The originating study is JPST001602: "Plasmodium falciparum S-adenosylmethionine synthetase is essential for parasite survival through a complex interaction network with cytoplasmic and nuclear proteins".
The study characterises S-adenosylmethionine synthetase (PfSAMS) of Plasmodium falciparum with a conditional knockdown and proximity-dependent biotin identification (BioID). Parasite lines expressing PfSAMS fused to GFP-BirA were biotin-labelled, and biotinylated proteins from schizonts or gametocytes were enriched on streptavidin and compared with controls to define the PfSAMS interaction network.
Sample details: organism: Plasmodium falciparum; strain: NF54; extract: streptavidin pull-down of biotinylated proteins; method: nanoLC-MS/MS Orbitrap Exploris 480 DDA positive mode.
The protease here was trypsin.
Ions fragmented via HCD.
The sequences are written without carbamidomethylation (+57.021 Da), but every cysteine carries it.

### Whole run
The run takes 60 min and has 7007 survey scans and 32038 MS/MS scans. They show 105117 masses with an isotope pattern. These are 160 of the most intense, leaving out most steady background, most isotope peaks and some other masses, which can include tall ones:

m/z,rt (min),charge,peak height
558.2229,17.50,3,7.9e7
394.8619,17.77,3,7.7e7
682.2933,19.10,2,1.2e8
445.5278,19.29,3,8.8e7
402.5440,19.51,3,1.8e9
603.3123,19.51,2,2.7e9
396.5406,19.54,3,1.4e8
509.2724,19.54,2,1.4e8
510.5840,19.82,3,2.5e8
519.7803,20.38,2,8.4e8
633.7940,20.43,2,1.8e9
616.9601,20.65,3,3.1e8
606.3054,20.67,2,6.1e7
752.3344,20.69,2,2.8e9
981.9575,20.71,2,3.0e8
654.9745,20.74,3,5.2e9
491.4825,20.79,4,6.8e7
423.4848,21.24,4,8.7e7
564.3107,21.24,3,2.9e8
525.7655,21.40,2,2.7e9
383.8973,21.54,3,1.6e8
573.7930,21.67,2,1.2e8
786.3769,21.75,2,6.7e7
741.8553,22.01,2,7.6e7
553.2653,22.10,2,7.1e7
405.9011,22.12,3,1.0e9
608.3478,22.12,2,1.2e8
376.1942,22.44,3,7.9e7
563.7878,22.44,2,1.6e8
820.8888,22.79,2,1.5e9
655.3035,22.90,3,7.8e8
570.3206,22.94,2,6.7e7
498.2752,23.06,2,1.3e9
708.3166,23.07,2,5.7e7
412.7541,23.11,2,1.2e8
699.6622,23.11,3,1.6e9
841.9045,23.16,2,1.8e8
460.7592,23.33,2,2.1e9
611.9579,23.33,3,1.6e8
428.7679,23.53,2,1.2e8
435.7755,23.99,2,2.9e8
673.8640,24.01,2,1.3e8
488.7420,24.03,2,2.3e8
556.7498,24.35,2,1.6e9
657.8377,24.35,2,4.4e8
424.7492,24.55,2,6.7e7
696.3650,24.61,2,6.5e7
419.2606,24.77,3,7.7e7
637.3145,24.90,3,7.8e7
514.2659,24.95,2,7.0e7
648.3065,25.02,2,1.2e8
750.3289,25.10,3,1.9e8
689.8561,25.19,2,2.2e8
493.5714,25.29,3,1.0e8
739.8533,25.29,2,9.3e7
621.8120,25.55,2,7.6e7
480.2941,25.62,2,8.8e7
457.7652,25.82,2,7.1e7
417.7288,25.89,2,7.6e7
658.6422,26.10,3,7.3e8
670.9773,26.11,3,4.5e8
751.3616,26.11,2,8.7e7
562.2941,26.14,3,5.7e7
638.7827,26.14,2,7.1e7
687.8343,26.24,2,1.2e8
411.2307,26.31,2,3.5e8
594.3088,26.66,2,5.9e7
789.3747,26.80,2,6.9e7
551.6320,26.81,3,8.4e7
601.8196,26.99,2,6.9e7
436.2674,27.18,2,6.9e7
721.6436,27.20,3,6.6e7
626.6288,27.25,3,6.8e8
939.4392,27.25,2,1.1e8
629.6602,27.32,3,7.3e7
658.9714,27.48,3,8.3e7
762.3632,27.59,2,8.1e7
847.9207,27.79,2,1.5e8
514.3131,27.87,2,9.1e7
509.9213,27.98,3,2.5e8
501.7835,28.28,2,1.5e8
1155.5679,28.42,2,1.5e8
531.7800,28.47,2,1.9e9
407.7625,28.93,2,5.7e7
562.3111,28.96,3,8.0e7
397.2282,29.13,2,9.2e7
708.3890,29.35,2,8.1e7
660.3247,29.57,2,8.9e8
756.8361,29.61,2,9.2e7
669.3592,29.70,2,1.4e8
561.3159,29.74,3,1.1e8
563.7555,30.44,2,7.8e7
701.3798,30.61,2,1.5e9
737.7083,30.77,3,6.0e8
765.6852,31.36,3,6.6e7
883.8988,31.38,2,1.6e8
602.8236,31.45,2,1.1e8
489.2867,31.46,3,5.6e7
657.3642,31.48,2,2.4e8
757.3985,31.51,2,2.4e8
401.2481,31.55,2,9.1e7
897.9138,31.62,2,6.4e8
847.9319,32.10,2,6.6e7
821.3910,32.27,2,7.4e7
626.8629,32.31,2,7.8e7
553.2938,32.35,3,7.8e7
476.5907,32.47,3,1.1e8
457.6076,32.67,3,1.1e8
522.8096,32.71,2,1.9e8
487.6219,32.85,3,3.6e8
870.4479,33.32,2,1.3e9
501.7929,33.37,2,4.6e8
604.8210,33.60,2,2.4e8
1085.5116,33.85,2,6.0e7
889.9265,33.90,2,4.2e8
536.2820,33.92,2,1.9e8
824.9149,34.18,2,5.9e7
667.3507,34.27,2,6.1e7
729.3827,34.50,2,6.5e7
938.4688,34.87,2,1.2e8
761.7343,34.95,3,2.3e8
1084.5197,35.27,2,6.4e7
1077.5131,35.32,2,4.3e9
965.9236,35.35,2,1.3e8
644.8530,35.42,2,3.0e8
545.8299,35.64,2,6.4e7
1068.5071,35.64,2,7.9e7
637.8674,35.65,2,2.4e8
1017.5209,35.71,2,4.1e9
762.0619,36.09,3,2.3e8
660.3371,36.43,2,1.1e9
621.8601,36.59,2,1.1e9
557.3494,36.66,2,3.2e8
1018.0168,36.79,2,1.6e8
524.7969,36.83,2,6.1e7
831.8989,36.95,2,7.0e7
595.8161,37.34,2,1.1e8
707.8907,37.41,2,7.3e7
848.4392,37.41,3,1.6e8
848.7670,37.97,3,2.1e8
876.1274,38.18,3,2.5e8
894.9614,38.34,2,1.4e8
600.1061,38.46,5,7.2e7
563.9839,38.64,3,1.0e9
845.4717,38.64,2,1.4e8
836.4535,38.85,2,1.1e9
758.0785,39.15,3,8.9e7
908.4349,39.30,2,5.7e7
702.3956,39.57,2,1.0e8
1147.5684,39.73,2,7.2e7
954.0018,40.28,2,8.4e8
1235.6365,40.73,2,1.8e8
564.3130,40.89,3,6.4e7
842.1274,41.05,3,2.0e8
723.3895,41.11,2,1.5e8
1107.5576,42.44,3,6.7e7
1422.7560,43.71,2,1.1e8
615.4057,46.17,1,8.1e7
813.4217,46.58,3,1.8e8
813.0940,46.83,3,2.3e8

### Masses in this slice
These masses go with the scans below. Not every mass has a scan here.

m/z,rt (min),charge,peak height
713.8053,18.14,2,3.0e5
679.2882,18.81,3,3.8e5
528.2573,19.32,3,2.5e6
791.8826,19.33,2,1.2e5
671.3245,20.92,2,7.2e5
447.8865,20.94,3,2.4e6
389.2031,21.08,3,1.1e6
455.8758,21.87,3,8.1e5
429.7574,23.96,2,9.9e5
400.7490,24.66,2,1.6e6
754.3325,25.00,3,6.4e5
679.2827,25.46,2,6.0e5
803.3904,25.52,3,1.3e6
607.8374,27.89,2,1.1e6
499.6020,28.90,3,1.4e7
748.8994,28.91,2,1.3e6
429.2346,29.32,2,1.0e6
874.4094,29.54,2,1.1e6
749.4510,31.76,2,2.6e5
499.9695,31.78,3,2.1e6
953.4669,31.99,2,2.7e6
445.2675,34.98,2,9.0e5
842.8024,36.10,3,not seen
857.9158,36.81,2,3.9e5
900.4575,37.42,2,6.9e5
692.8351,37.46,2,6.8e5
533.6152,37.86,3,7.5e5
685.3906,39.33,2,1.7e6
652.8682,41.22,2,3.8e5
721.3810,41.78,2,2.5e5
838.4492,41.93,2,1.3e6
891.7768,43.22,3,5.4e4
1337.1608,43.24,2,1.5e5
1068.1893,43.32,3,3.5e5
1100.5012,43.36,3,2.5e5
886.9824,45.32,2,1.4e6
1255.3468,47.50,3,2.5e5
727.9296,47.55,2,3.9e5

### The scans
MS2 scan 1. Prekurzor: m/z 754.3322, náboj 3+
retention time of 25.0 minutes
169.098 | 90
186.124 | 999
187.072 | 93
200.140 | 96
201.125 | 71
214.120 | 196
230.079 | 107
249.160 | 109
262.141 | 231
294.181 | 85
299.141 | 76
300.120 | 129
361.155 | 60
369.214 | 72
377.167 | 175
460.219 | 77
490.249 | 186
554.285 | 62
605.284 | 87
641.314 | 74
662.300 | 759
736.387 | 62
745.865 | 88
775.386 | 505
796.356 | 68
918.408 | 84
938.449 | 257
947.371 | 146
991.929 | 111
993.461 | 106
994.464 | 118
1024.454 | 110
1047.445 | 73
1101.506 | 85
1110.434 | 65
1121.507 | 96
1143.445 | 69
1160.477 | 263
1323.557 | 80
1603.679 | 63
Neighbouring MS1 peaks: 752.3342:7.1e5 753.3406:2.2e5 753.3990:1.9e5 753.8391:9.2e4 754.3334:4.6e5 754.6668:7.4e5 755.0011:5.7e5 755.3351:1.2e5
Fragment matches: y2 = 262.141; y3 = 377.167; y4 = 490.249; y5 = 605.284; y6 = 662.300; y7 = 775.386; y8 = 938.449; y9 = 1101.506; y13 = 1603.679; y17++ = 1024.454; b2 = 214.120; b10 = 1160.477; b11 = 1323.557; b10-NH3 = 1143.445; b17-NH3++ = 991.929; a2 = 186.124; int. ND = 230.079
Proposed peptides:
1) NVNDSKEEEDYYIGDIDDK, high, 99%

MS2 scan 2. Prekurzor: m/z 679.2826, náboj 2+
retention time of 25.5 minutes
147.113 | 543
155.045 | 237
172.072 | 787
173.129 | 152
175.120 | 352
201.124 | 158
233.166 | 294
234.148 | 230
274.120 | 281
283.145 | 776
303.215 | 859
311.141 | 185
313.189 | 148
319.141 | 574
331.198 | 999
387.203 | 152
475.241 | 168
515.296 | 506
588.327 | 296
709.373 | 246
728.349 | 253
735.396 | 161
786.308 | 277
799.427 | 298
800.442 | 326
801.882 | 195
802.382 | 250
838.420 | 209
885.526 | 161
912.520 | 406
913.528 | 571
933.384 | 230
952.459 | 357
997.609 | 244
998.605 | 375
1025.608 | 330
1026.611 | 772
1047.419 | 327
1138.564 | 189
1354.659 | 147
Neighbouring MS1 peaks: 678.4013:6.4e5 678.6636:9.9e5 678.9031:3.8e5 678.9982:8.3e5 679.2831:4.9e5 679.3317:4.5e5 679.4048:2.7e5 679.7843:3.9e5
Fragment matches: y1 = 147.113; y6 = 786.308; y7 = 933.384; y8 = 1047.419; b2 = 311.141; a2 = 283.145
Proposed peptides:
1) FYNFCSYNDK, fairly high, 90%

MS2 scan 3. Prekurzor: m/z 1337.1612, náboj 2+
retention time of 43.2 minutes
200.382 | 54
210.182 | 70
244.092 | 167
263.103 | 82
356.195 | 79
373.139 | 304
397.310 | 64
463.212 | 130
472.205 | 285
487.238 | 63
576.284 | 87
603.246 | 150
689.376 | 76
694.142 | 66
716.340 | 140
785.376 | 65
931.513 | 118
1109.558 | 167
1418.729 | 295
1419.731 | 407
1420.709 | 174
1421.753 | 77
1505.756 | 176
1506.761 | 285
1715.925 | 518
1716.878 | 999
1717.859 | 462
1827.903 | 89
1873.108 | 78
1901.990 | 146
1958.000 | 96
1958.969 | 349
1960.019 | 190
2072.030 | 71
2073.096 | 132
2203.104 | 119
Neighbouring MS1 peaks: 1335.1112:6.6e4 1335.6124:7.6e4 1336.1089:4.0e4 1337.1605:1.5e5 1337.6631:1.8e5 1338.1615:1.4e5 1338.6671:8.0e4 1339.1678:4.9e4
Fragment matches: y3 = 463.212; y4 = 576.284; y5 = 689.376; y7 = 931.513; y12 = 1418.729; y13 = 1505.756; y15 = 1715.925; y18 = 1958.000; b2 = 244.092; b3 = 373.139; b4 = 472.205; b5 = 603.246; b6 = 716.340; int. LGGQ = 356.195; y12 iso1 = 1419.731; y13 iso1 = 1506.761
Proposed peptides:
1) NEEVMLGGQPISPFGADLEILCQR, fairly high, 90%

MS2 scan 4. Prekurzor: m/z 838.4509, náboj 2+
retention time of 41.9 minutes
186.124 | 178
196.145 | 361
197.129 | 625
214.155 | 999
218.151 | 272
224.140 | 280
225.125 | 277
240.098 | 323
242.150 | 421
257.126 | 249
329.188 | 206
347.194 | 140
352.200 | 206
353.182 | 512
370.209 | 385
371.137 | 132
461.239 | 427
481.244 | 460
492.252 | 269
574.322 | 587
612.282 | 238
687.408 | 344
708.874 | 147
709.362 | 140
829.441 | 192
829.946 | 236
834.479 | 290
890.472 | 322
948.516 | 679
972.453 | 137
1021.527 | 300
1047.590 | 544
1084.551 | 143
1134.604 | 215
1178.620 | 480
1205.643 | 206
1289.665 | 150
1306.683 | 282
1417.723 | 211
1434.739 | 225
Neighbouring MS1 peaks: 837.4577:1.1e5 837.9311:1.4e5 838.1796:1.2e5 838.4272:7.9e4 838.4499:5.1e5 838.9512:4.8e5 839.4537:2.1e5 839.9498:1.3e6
Fragment matches: y2 = 218.151; y3 = 347.194; y4 = 461.239; y5 = 574.322; y6 = 687.408; y7 = 834.479; y8 = 948.516; y9 = 1047.590; y10 = 1178.620; y11 = 1306.683; y12 = 1434.739; b2 = 242.150; b3 = 370.209; y3-H2O = 329.188; y11-NH3 = 1289.665; y12-NH3 = 1417.723; y12-H2O++ = 708.874; y12-NH3++ = 709.362; b2-H2O = 224.140; b2-NH3 = 225.125; b3-H2O = 352.200; b3-NH3 = 353.182; b4-NH3 = 481.244; b5-NH3 = 612.282; b8-NH3 = 972.453; b9-H2O = 1084.551; a2 = 214.155; precursor-H2O++ = 829.441; precursor-NH3++ = 829.946; int. QQ = 257.126
Proposed peptides:
1) QIQQMVNFILNEAK, high, 99%

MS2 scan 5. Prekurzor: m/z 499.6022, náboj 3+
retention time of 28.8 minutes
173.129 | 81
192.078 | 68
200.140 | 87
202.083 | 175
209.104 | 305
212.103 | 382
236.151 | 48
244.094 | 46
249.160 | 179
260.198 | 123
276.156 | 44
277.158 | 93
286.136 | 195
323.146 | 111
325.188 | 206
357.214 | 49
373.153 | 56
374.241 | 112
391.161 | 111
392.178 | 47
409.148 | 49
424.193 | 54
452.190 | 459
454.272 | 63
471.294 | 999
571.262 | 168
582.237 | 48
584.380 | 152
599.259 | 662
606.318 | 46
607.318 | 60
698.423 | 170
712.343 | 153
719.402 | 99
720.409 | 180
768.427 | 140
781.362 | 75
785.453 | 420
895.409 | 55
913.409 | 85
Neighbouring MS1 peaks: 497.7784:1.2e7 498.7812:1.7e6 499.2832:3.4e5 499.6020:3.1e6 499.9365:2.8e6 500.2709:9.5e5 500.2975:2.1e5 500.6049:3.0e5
Fragment matches: y2 = 260.198; y3 = 374.241; y4 = 471.294; y4++ = 236.151; y5 = 584.380; y6 = 698.423; y7 = 785.453; b2 = 209.104; b3 = 323.146; b4 = 452.190; b5 = 599.259; b6 = 712.343; y3-NH3 = 357.214; y4-NH3 = 454.272; y7-NH3 = 768.427; b5-NH3 = 582.237; b7-H2O = 781.362; b8-H2O = 895.409; a4 = 424.193; a5 = 571.262; int. SN = 202.083; int. PN = 212.103; int. NE = 244.094; int. NLP = 325.188; int. NEF-H2O = 373.153; int. NEF = 391.161
Proposed peptides:
1) AHNEFISNLPNIK, high, 99%

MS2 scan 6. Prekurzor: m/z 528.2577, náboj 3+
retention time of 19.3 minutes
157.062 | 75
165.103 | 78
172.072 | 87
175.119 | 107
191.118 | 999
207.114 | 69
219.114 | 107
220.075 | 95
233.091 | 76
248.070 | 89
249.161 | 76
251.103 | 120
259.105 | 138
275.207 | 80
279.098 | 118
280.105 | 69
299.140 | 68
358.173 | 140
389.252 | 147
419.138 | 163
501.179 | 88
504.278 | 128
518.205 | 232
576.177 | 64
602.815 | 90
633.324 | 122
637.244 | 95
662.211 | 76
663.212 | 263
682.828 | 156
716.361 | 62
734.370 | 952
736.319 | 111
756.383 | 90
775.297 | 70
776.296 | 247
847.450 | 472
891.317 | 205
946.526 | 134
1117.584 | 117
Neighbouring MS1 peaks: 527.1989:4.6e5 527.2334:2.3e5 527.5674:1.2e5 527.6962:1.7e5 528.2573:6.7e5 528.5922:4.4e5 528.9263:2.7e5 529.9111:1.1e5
Fragment matches: y2 = 275.207; y3 = 389.252; y4 = 504.278; y5 = 633.324; y6 = 734.370; y7 = 847.450; y8 = 946.526; y10 = 1117.584; y11++ = 602.815; y12++ = 682.828; b2 = 219.114; b6 = 637.244; b7 = 736.319; y6-H2O = 716.361; a2 = 191.118; int. GN = 172.072; int. CS-CO = 220.075; int. CS = 248.070; int. SGN = 259.105; int. DNK = 358.173; int. CSGN = 419.138
Proposed peptides:
1) AFCSGNVITEDNKK, high, 99%

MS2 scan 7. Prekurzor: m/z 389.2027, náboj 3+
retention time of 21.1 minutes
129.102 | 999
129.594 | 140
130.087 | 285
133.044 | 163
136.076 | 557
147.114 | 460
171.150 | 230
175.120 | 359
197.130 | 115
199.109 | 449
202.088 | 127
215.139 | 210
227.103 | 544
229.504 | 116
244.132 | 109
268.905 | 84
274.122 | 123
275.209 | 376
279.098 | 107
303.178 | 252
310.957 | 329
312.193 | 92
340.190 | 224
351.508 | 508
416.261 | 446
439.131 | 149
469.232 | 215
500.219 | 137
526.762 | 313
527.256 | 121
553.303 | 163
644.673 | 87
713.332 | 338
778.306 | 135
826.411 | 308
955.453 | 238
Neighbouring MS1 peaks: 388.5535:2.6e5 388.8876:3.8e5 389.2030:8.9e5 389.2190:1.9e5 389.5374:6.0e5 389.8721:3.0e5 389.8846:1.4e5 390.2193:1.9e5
Fragment matches: y1 = 147.114; y2 = 275.209; y4 = 553.303; y5 = 713.332; y6 = 826.411; y7 = 955.453; y8++ = 526.762; y8+++ = 351.508; b3 = 340.190; y1-H2O = 129.102; y1-NH3 = 130.087; y2-NH3++ = 129.594; y7-H2O++ = 469.232; a3 = 312.193; int. CYD = 439.131; int. PEIC = 500.219; imm. C(cam) = 133.044; imm. Y = 136.076
Proposed peptides:
1) LPEICYDKK, high, 99%

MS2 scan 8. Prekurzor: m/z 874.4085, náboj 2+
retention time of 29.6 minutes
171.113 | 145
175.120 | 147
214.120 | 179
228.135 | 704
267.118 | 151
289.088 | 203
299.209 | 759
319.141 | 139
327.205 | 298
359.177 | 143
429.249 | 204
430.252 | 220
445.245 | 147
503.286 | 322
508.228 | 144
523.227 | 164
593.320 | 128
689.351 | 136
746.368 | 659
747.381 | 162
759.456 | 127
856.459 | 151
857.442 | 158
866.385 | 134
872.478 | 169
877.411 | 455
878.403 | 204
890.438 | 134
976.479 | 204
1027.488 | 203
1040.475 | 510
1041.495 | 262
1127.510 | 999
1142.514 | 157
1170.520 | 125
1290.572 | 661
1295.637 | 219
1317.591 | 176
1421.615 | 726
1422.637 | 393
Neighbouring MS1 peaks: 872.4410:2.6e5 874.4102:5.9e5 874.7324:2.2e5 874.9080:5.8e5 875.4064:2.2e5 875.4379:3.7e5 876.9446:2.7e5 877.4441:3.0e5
Fragment matches: y4 = 503.286; y6 = 689.351; y7 = 746.368; y8 = 877.411; y9 = 1040.475; y10 = 1127.510; y11 = 1290.572; y12 = 1421.615; b2 = 171.113; b3 = 228.135; b4 = 327.205; a4 = 299.209; int. GGV = 214.120
Proposed peptides:
1) LGGVMYSYMGADEQVK, high, 99%

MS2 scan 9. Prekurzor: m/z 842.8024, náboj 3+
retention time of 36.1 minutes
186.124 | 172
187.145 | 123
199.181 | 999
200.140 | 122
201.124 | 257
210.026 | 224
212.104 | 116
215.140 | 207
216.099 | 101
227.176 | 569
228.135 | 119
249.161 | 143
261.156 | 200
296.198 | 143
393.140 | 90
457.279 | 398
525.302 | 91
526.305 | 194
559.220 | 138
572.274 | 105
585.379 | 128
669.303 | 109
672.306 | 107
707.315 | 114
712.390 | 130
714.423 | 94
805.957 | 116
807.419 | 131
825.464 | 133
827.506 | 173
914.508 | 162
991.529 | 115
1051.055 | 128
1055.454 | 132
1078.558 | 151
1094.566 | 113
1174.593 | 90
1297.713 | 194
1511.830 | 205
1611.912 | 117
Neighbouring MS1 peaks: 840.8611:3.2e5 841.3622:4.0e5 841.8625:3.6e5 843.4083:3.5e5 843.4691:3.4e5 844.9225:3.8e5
Fragment matches: y2 = 261.156; y4 = 457.279; y5 = 585.379; y6 = 714.423; y7 = 827.506; y11 = 1297.713; y13 = 1511.830; y14++ = 805.957; b2 = 227.176; y9-H2O++ = 526.305; a2 = 199.181; int. TI-CO = 187.145; int. LN-CO = 200.140; int. IS = 201.124; int. TI = 215.140; int. LN = 228.135
Proposed peptides:
1) IIISCDTIVTLNNEIIEKPVNK, fairly high, 90%

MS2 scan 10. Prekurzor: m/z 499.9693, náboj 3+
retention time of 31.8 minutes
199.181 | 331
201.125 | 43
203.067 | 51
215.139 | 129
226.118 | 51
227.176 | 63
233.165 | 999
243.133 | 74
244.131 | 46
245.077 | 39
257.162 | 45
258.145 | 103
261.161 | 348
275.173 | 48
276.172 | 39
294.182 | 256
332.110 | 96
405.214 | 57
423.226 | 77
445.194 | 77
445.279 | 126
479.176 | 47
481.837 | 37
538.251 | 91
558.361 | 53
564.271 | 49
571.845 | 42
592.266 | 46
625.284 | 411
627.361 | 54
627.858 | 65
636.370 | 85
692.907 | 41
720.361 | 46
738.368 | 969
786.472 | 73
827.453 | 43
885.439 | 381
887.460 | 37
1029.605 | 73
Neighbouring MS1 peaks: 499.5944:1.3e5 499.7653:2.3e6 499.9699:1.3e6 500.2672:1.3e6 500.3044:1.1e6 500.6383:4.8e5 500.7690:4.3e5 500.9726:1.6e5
Fragment matches: y2 = 275.173; y4 = 445.279; y5 = 558.361; y7 = 786.472; y9 = 1029.605; y10++ = 571.845; y11++ = 636.370; y12++ = 692.907; b2 = 227.176; b7 = 827.453; y2-H2O = 257.162; y2-NH3 = 258.145; y11-H2O++ = 627.361; y11-NH3++ = 627.858; a2 = 199.181
Proposed peptides:
1) IIEIDKDLIGIQK, high, 99%
Further peaks fit a co-eluting peptide: LFLSDEFK (2+), giving b2 = 261.161; y2 = 294.182; y3 = 423.226; y4 = 538.251; y5 = 625.284; y6 = 738.368; y7 = 885.439

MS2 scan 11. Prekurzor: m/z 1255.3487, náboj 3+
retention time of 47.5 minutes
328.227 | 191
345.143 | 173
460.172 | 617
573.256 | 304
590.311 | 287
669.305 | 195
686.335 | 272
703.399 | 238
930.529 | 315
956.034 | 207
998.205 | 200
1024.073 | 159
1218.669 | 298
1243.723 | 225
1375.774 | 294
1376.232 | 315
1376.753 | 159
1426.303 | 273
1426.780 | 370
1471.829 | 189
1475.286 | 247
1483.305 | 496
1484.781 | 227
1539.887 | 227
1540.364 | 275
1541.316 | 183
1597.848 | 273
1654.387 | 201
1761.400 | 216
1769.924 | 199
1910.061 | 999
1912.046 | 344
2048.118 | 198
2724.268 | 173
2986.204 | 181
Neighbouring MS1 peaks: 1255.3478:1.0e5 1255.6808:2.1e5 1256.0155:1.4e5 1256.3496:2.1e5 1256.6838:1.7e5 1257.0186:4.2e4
Fragment matches: y5 = 590.311; y6 = 703.399; y8 = 930.529; y11 = 1243.723; y17 = 1910.061; y18++ = 1024.073; y21++ = 1218.669; y24++ = 1375.774; y25++ = 1426.303; y26++ = 1483.305; y29++ = 1654.387; b3 = 328.227; b6 = 686.335; b6-NH3 = 669.305; int. TEN = 345.143
Proposed peptides:
1) IITENDINTSNIYILHPLNDNISLLNILSQEVK, fairly high, 90%

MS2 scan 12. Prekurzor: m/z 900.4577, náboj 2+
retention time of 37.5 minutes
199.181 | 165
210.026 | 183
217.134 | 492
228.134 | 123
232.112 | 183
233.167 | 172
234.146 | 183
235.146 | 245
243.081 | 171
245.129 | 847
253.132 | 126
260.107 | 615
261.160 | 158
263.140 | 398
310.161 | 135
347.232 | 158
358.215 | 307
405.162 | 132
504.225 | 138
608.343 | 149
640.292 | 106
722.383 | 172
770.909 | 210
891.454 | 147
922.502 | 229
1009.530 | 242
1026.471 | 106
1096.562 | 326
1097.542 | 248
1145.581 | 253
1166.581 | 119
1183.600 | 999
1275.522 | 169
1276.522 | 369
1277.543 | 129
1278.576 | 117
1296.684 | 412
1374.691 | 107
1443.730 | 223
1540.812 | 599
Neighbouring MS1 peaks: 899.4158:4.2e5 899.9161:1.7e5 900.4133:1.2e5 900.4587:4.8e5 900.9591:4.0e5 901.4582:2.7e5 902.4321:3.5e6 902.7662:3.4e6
Fragment matches: y2 = 234.146; y3 = 347.232; y5 = 608.343; y6 = 722.383; y8 = 922.502; y9 = 1009.530; y10 = 1096.562; y11 = 1183.600; y12 = 1296.684; y13 = 1443.730; y14 = 1540.812; y14++ = 770.909; b2 = 260.107; b4 = 504.225; y11-NH3 = 1166.581; a2 = 232.112; precursor-H2O++ = 891.454; int. PF-CO = 217.134; int. LN = 228.134; int. FI-CO = 233.167; int. PF = 245.129; int. FI = 261.160; int. PFI = 358.215; int. CPF = 405.162
Proposed peptides:
1) VCPFISSSSLNNFLSK, high, 99%

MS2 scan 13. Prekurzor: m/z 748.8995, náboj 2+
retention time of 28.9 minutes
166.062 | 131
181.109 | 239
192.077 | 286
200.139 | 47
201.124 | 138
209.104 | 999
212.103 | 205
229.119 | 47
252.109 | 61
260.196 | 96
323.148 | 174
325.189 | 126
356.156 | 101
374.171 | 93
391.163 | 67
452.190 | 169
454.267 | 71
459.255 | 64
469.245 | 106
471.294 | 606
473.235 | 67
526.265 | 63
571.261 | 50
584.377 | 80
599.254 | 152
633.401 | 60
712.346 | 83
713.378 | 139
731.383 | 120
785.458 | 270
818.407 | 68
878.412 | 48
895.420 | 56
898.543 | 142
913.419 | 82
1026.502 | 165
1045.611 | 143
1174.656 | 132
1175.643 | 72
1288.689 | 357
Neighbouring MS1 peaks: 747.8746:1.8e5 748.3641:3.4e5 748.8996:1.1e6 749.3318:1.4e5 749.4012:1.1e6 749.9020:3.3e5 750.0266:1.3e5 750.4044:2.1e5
Same neutral mass as scan 5, at another charge and at about the same time. The peaks in common include scan 5's b3, b4, b5, b6, y2, y4, y5 and y7.
Fragment matches: y2 = 260.196; y4 = 471.294; y5 = 584.377; y7 = 785.458; y8 = 898.543; y9 = 1045.611; y10 = 1174.656; y11 = 1288.689; y12++ = 713.378; b2 = 209.104; b3 = 323.148; b4 = 452.190; b5 = 599.254; b6 = 712.346; b8 = 913.419; b9 = 1026.502; y4-NH3 = 454.267; b8-H2O = 895.420; a2 = 181.109; a5 = 571.261; int. IS = 201.124; int. PN = 212.103; int. HN = 252.109; int. NLP = 325.189; int. NEF = 391.163
Proposed peptides:
1) AHNEFISNLPNIK, high, 99%

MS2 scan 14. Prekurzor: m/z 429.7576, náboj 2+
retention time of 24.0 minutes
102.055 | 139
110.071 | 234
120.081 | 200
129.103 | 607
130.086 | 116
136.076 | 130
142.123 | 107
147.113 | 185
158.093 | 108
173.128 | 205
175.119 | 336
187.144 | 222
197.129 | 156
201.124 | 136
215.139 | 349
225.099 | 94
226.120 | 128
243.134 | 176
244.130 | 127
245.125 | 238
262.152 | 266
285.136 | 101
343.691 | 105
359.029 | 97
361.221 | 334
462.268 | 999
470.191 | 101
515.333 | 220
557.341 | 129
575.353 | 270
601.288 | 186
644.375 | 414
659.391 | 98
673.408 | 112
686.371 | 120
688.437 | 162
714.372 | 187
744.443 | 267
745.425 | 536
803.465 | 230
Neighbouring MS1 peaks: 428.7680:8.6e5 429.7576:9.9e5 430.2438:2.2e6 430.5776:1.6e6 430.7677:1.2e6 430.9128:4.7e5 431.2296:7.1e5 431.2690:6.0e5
Fragment matches: y1 = 175.119; y4 = 515.333; y5 = 644.375; y6 = 745.425; b2 = 215.139; y1-NH3 = 158.093; b2-H2O = 197.129; a2 = 187.144; imm. E = 102.055
Proposed peptides:
1) LTENLLR, high, 98%
Further peaks fit a co-eluting peptide: LEDKDLLTVSR (3+), giving b2 = 243.134; y2 = 262.152; y3 = 361.221; y4 = 462.268; y5 = 575.353; b5 = 601.288; y6 = 688.437; b6 = 714.372; y7 = 803.465

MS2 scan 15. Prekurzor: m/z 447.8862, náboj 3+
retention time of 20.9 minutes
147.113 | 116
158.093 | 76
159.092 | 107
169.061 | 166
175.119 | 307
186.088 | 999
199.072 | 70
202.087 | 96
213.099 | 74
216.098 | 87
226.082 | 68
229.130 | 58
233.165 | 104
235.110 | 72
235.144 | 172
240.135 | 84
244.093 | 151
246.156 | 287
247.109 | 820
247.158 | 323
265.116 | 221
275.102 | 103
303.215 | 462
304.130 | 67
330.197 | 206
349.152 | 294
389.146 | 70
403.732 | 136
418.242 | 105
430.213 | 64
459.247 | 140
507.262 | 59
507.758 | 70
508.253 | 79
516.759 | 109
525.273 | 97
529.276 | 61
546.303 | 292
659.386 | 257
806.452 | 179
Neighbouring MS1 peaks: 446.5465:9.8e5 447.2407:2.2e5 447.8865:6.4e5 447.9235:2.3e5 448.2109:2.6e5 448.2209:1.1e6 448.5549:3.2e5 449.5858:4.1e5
Fragment matches: y1 = 175.119; y2 = 303.215; y3 = 418.242; y4 = 546.303; y5 = 659.386; y5++ = 330.197; y6 = 806.452; y6++ = 403.732; y8++ = 525.273; y1-NH3 = 158.093; y4-NH3 = 529.276; y7-H2O++ = 459.247; y8-NH3++ = 516.759; b2-H2O = 275.102; b3-H2O = 389.146; a2 = 265.116
Proposed peptides:
1) EYNEFLQDKR, high, 99%

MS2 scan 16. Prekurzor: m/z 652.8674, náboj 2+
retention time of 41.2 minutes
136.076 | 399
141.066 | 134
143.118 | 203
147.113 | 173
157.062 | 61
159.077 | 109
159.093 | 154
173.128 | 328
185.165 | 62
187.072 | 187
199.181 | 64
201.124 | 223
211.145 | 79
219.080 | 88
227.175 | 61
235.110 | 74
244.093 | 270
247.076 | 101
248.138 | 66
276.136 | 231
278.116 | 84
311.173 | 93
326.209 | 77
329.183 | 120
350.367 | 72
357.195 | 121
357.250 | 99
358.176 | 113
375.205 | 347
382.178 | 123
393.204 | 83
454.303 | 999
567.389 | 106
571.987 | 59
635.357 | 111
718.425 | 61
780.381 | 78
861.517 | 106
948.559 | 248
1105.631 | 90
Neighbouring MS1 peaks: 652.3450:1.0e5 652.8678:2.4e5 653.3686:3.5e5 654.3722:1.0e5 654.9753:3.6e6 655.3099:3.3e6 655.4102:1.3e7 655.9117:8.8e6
Fragment matches: y1 = 147.113; y3 = 357.250; y4 = 454.303; y5 = 567.389; y7 = 861.517; y8 = 948.559; b2 = 187.072; b3 = 244.093; a2 = 159.077; int. SFF = 382.178
Proposed peptides:
1) GEGISFFIPPIK, high, 99%

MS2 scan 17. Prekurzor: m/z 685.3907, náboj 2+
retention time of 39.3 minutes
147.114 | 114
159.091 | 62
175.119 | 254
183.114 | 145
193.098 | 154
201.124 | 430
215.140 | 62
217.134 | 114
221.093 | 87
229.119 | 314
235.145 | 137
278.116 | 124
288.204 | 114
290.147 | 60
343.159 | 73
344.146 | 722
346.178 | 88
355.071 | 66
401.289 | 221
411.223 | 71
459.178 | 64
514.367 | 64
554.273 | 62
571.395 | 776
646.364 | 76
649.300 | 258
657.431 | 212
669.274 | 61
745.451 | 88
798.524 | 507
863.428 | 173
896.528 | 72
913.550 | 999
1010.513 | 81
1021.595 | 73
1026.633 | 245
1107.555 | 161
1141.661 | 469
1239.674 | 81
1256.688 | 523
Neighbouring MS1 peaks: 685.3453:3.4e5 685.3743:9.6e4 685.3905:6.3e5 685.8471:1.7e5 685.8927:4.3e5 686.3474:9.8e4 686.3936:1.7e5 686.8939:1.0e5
Fragment matches: y1 = 175.119; y2 = 288.204; y3 = 401.289; y4 = 514.367; y5 = 571.395; y7 = 798.524; y8 = 913.550; y9 = 1026.633; y10 = 1141.661; y11 = 1256.688; b2 = 229.119; b3 = 344.146; y8-NH3 = 896.528; y11-NH3 = 1239.674; b6-NH3 = 669.274; a2 = 201.124; int. IDN = 343.159
Proposed peptides:
1) IDDIDNLGILLR, high, 99%

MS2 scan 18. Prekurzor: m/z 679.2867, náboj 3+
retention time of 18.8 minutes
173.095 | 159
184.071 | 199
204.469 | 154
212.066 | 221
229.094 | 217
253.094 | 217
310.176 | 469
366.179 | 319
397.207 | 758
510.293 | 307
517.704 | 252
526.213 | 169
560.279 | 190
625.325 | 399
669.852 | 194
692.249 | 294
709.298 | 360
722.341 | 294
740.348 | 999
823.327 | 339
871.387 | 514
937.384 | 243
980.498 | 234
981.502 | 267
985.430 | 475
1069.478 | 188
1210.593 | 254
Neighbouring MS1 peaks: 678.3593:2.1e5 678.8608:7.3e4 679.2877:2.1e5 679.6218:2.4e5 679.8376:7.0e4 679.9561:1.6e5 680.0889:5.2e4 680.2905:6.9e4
Fragment matches: y2 = 310.176; y3 = 397.207; y4 = 510.293; y5 = 625.325; y6 = 740.348; y7 = 871.387; y8 = 985.430; b3 = 366.179; b6 = 709.298; b7 = 823.327; b8 = 937.384; b9++ = 526.213; y6-H2O = 722.341; b9-NH3++ = 517.704; int. NN = 229.094; int. DH = 253.094
Proposed peptides:
1) IDHNNDNNNNMDDISYK, high, 99%

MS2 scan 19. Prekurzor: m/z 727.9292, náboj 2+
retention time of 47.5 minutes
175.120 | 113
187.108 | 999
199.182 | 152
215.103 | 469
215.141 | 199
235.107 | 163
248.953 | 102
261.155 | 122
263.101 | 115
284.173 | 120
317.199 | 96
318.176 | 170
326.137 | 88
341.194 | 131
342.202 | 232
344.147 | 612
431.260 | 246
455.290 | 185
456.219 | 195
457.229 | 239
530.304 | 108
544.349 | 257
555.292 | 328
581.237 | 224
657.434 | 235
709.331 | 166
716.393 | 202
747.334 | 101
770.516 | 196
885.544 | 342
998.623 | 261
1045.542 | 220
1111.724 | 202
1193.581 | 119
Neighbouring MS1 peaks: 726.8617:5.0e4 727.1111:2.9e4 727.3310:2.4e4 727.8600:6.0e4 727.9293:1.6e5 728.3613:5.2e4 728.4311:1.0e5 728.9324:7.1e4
Fragment matches: y2 = 261.155; y3 = 318.176; y4 = 431.260; y5 = 544.349; y6 = 657.434; y7 = 770.516; y8 = 885.544; y9 = 998.623; y10 = 1111.724; b2 = 215.103; b3 = 344.147; b4 = 457.229; b3-H2O = 326.137; a2 = 187.108; int. VEL = 342.202; int. VELL = 455.290
Proposed peptides:
1) DVELLDLIILGNK, high, 99%

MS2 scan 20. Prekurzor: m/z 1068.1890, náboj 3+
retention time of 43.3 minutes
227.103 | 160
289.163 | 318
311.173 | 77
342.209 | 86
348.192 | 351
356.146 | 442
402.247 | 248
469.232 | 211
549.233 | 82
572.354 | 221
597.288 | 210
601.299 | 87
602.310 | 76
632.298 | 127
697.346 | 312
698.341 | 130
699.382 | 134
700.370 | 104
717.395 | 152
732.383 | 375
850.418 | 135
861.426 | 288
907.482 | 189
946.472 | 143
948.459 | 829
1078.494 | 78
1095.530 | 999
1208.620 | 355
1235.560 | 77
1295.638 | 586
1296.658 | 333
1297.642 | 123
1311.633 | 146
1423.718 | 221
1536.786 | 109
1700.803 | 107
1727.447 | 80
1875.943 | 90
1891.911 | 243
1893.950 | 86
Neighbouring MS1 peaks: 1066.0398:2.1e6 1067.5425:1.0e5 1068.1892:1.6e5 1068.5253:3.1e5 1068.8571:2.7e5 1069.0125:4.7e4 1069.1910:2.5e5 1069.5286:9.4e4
Fragment matches: y2 = 289.163; y3 = 402.247; y5 = 572.354; y6 = 732.383; y7 = 861.426; y8 = 948.459; y9 = 1095.530; y10 = 1208.620; y11 = 1295.638; y12 = 1423.718; y13 = 1536.786; y16 = 1891.911; y16++ = 946.472; b3 = 348.192; b7 = 717.395; b12 = 1311.633; y9-NH3 = 1078.494; b6-NH3 = 601.299; b7-H2O = 699.382; b7-NH3 = 700.370; int. PE = 227.103; int. PEE = 356.146; int. PEEL = 469.232; int. PEELQ = 597.288
Proposed peptides:
1) SIFVGNVDYSTQPEELQSLFSECGLINR, high, 99%

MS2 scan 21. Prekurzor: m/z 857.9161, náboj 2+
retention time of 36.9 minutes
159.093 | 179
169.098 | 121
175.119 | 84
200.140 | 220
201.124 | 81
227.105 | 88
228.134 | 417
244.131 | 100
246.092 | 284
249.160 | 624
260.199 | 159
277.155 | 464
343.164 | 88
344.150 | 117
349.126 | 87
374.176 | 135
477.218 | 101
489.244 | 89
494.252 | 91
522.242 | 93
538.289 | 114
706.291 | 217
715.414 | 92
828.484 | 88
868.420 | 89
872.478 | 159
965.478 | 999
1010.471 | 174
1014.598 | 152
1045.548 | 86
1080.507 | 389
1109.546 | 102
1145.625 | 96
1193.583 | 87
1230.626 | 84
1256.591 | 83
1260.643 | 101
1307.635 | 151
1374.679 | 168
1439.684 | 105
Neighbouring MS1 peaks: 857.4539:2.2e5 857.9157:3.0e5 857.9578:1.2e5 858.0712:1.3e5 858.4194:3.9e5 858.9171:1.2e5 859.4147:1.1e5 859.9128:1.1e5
Fragment matches: y2 = 260.199; y4 = 538.289; y7 = 868.420; y8 = 965.478; y9 = 1080.507; y10 = 1193.583; y11 = 1307.635; b2 = 277.155; b4 = 522.242; a2 = 249.160; int. NI-CO = 200.140; int. NI = 228.134; int. MN = 246.092; int. NID = 343.164; int. PCGLYD = 706.291
Proposed peptides:
1) LYMNIDPCGLYDIK, high, 99%

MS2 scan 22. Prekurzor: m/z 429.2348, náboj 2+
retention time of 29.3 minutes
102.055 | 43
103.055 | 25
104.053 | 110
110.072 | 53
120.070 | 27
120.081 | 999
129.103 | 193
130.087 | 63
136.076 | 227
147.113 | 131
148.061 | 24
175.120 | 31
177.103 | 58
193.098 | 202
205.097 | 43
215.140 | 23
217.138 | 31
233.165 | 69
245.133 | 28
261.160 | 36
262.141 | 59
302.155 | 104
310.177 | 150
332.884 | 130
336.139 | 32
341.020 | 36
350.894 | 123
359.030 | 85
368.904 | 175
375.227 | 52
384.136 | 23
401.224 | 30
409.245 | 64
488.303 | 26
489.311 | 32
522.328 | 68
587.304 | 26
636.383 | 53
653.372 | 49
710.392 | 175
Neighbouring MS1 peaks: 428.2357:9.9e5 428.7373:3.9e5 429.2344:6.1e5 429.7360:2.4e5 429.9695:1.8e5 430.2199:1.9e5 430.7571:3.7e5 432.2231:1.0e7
Fragment matches: y1 = 147.113; y2 = 310.177; y3 = 409.245; y4 = 522.328; y5 = 653.372; y6 = 710.392; b2 = 205.097; b3 = 336.139; y1-H2O = 129.103; y1-NH3 = 130.087; a2 = 177.103; int. ML-CO = 217.138; int. ML = 245.133; int. GML = 302.155; int. GMLV = 401.224; imm. M = 104.053; imm. F = 120.081; imm. Y = 136.076
Proposed peptides:
1) FGMLVYK, high, 99%

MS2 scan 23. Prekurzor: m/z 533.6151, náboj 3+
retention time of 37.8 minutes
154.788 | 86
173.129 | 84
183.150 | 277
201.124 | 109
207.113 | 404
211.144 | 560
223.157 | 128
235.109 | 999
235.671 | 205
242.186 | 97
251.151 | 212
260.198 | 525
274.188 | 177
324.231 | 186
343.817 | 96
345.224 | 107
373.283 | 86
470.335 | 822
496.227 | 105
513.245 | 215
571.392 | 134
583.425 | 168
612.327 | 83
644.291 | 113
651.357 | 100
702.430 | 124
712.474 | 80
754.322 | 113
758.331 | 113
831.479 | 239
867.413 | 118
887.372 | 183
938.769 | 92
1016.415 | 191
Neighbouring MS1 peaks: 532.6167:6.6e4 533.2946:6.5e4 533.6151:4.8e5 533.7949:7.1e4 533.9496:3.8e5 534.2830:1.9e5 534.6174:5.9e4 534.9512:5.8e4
Fragment matches: y2 = 260.198; y3 = 373.283; y4 = 470.335; y4++ = 235.671; y5 = 583.425; y10++ = 612.327; b4 = 513.245; b5 = 644.291; b6 = 758.331; b7 = 887.372; b8 = 1016.415; y2-H2O = 242.186; a2 = 235.109; int. IP-CO = 183.150; int. IP = 211.144; int. LH-CO = 223.157; int. LH = 251.151; int. IPI = 324.231
Proposed peptides:
1) DFLHMNEEIPIIK, high, 99%

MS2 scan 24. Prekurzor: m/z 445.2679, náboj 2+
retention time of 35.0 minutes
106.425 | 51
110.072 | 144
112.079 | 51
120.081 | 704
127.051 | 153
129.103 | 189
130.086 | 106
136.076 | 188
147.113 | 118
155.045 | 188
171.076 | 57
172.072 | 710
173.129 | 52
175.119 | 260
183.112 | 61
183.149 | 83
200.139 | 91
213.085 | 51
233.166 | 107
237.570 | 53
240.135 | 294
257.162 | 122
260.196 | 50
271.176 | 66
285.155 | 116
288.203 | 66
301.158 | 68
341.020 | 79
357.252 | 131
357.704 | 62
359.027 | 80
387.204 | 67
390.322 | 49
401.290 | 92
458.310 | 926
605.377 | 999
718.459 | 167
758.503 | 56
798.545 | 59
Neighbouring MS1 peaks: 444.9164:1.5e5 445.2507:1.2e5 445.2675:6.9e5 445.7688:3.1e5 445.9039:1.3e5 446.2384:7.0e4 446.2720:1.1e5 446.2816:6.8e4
Fragment matches: y1 = 175.119; y2 = 288.203; y3 = 401.290; y4 = 458.310; y5 = 605.377; y6 = 718.459; b2 = 172.072; b3 = 285.155; y2-NH3 = 271.176; b2-NH3 = 155.045; a3 = 257.162; imm. F = 120.081
Proposed peptides:
1) GNIFGILR, high, 99%

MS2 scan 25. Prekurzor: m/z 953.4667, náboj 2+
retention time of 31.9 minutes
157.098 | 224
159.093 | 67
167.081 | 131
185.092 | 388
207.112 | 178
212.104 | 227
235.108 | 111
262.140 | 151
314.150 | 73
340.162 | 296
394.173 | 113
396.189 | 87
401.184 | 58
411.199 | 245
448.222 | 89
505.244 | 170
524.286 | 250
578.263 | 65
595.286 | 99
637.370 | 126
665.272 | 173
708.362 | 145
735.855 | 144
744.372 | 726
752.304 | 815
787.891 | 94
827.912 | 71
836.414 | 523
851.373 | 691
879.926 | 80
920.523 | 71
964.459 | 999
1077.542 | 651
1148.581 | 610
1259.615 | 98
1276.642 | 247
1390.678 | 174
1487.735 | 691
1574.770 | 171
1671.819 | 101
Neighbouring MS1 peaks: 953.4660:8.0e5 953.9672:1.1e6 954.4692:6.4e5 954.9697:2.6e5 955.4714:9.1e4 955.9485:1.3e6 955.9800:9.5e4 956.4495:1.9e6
Fragment matches: y2 = 262.140; y3 = 448.222; y4 = 505.244; y5 = 665.272; y6 = 752.304; y7 = 851.373; y8 = 964.459; y9 = 1077.542; y10 = 1148.581; y11 = 1276.642; y12 = 1390.678; y13 = 1487.735; y13++ = 744.372; y14 = 1574.770; y14++ = 787.891; y15 = 1671.819; y15++ = 836.414; y16++ = 879.926; b2 = 235.108; y11-NH3 = 1259.615; y13-NH3++ = 735.855; b3-H2O = 314.150; b4-H2O = 401.184; a2 = 207.112; int. SP-CO = 157.098; int. SP-H2O = 167.081; int. SP = 185.092; int. PN = 212.104; int. PNQ = 340.162; int. PSPN = 396.189; int. PNQA = 411.199; int. PNQAI = 524.286; int. PSPNQA = 595.286; int. PNQAII = 637.370; imm. W = 159.093
Proposed peptides:
1) FSPSPNQAIIVSCGWDK, high, 99%

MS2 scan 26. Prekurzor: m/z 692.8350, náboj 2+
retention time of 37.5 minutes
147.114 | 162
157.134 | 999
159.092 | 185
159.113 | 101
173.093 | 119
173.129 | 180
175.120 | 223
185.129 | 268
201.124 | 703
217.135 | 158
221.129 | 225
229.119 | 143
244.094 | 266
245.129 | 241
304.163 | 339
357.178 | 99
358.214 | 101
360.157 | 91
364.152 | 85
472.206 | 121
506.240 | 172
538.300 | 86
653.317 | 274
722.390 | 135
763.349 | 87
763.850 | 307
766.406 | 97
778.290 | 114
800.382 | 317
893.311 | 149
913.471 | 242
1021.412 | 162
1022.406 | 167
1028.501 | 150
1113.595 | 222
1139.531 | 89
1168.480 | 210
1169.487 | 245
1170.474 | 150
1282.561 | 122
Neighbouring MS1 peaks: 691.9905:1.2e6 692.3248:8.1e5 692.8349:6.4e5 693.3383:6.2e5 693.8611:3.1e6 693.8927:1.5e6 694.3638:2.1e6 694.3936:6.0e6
Fragment matches: y1 = 147.114; y4 = 506.240; y5 = 653.317; y6 = 800.382; y7 = 913.471; y8 = 1028.501; b2 = 229.119; b3 = 357.178; b4 = 472.206; y9-NH3 = 1139.531; a2 = 201.124
Proposed peptides:
1) DIQDIFFNNMK, high, 99%

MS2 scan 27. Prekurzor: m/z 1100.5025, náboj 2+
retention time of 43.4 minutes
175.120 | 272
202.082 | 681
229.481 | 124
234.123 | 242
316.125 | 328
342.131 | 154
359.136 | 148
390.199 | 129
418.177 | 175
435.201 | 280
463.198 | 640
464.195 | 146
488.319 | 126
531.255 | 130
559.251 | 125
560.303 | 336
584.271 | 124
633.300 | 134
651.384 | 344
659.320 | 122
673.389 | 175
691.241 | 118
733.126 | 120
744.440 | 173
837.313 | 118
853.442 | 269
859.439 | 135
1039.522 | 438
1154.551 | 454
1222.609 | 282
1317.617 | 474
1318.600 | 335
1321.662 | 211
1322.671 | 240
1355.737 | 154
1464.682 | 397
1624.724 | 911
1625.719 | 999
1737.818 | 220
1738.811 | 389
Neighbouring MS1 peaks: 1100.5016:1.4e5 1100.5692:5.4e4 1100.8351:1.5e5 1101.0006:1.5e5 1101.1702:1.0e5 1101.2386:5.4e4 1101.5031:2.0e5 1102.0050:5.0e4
Fragment matches: y1 = 175.120; y4 = 488.319; y5 = 651.384; y7 = 853.442; y8 = 1039.522; y9 = 1154.551; y10 = 1317.617; y11 = 1464.682; y12 = 1624.724; b2 = 202.082; b3 = 316.125; b4 = 463.198; b5-NH3 = 559.251; a4 = 435.201; y12 iso1 = 1625.719
Proposed peptides:
1) SNNFICFYDWSDYSLIR, high, 99%
Further peaks fit a co-eluting peptide: EETFNNENDIEGNTEEIVDTFDALGLNEK (3+), giving y3 = 390.199; y5 = 560.303; y6 = 673.389; y12 = 1321.662

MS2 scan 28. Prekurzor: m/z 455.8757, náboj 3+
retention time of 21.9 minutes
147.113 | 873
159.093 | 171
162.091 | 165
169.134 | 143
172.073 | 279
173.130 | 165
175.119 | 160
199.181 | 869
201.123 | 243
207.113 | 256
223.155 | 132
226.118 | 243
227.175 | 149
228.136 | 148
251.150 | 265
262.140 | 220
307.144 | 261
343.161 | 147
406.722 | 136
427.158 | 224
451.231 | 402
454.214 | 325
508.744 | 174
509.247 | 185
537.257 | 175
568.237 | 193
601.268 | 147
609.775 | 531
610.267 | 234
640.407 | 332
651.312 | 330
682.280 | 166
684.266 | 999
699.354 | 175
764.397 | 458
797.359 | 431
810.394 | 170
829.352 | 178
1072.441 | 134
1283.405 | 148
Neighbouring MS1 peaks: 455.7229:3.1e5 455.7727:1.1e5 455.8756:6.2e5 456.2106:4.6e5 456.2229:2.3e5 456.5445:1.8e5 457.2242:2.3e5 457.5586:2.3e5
Fragment matches: y1 = 147.113; y2 = 262.140; y5 = 651.312; y6 = 764.397; y7++ = 451.231; y8++ = 508.744; y10++ = 609.775; b7 = 829.352; a2 = 207.113; y8++ iso1 = 509.247
Proposed peptides:
1) FSDDHLNFQDK, high, 99%

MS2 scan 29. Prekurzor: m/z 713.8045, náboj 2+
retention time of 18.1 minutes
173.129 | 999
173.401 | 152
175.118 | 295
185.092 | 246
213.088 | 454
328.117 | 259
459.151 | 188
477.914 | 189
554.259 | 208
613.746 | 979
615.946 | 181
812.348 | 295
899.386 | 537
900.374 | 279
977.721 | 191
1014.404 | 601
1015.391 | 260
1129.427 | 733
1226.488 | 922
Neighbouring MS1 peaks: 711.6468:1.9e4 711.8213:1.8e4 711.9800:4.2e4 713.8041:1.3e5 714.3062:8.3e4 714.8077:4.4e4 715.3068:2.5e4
Fragment matches: y1 = 175.118; y4 = 554.259; y6 = 812.348; y7 = 899.386; y8 = 1014.404; y9 = 1129.427; y10 = 1226.488; y10++ = 613.746; a2 = 173.129; int. PD-CO = 185.092; int. PD = 213.088; int. PDD = 328.117
Proposed peptides:
1) SIPDDSEESYER, high, 99%

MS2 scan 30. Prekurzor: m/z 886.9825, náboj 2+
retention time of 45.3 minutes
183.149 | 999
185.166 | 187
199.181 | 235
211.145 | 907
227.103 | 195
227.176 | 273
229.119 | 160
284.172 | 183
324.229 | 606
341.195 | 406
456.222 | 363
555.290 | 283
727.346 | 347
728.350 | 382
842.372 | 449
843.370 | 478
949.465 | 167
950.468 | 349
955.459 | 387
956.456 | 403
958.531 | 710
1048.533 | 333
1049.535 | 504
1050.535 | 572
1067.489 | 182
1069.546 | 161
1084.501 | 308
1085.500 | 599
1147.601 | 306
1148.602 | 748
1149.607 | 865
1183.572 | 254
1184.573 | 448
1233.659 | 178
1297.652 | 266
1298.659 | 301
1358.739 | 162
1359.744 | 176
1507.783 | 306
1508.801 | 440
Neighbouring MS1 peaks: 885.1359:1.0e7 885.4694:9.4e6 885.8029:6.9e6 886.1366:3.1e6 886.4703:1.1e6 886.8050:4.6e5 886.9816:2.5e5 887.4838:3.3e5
Fragment matches: y8 = 958.531; y10 = 1233.659; b2 = 227.176; y9-NH3 = 1069.546; a2 = 199.181
Proposed peptides:
1) LLSPEFQPIVEELMK, low, 60%

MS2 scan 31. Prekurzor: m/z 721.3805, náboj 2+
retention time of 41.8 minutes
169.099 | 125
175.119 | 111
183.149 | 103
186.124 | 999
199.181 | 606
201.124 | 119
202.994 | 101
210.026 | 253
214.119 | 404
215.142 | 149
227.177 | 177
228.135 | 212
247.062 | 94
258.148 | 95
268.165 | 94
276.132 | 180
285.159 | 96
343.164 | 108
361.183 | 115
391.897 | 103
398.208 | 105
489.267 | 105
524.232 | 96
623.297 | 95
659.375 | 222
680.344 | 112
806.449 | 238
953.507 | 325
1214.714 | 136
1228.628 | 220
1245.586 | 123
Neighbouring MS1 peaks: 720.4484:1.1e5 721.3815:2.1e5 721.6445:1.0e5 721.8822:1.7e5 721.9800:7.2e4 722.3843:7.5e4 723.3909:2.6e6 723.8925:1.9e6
Fragment matches: y4 = 489.267; y6 = 659.375; y7 = 806.449; y8 = 953.507; y10 = 1228.628; b2 = 214.119; b3 = 361.183; y2-H2O = 258.148; a2 = 186.124; int. LN = 228.135; int. GLN = 285.159; int. NVE = 343.164
Proposed peptides:
1) NVFQFFGLNVEK, high, 99%

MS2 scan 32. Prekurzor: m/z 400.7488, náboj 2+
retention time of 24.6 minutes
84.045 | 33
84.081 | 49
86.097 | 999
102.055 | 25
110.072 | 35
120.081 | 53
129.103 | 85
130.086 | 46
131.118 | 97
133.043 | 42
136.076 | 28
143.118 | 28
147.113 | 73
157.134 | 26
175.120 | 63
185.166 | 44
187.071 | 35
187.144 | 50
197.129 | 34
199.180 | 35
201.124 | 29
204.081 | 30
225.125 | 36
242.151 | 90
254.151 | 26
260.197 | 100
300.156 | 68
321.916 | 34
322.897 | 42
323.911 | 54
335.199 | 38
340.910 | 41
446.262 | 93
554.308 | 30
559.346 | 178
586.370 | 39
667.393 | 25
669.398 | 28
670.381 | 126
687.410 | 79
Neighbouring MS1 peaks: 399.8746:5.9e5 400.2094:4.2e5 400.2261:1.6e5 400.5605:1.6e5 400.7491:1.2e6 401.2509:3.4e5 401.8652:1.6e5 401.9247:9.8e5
Fragment matches: y1 = 147.113; y2 = 260.197; y4 = 446.262; y5 = 559.346; y6 = 687.410; b2 = 242.151; y1-H2O = 129.103; y1-NH3 = 130.086; y6-H2O = 669.398; y6-NH3 = 670.381; y6-H2O++ = 335.199; b2-NH3 = 225.125; int. GE = 187.071; int. IGE = 300.156; imm. E-H2O = 84.045; imm. K-NH3 = 84.081; imm. L/I = 86.097; imm. E = 102.055
Proposed peptides:
1) IQIGELK, fairly high, 85%

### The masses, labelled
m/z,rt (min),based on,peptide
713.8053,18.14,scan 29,SIPDDSEESYER
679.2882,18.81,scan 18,IDHNNDNNNNMDDISYK
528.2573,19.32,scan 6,AFCSGNVITEDNKK
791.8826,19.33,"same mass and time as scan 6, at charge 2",AFCSGNVITEDNKK
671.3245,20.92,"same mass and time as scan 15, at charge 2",EYNEFLQDKR
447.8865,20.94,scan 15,EYNEFLQDKR
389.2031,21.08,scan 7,LPEICYDKK
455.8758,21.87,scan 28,FSDDHLNFQDK
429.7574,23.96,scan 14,LTENLLR
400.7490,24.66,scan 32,IQIGELK
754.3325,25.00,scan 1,NVNDSKEEEDYYIGDIDDK
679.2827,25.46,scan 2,FYNFCSYNDK
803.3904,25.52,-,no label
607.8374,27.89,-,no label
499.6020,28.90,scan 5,AHNEFISNLPNIK
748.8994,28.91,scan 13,AHNEFISNLPNIK
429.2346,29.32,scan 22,FGMLVYK
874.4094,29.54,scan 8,LGGVMYSYMGADEQVK
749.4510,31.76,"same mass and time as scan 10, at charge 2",IIEIDKDLIGIQK
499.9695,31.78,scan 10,IIEIDKDLIGIQK
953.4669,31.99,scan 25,FSPSPNQAIIVSCGWDK
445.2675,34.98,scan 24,GNIFGILR
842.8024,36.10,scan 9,IIISCDTIVTLNNEIIEKPVNK
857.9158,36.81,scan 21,LYMNIDPCGLYDIK
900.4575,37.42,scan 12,VCPFISSSSLNNFLSK
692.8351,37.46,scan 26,DIQDIFFNNMK
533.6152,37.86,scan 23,DFLHMNEEIPIIK
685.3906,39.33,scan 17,IDDIDNLGILLR
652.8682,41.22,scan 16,GEGISFFIPPIK
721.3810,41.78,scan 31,NVFQFFGLNVEK
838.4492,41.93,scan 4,QIQQMVNFILNEAK
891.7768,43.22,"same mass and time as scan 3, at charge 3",NEEVMLGGQPISPFGADLEILCQR
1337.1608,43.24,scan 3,NEEVMLGGQPISPFGADLEILCQR
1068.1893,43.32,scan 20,SIFVGNVDYSTQPEELQSLFSECGLINR
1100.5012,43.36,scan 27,SNNFICFYDWSDYSLIR
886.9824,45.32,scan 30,LLSPEFQPIVEELMK (uncertain)
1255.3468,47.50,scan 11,IITENDINTSNIYILHPLNDNISLLNILSQEVK
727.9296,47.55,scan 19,DVELLDLIILGNK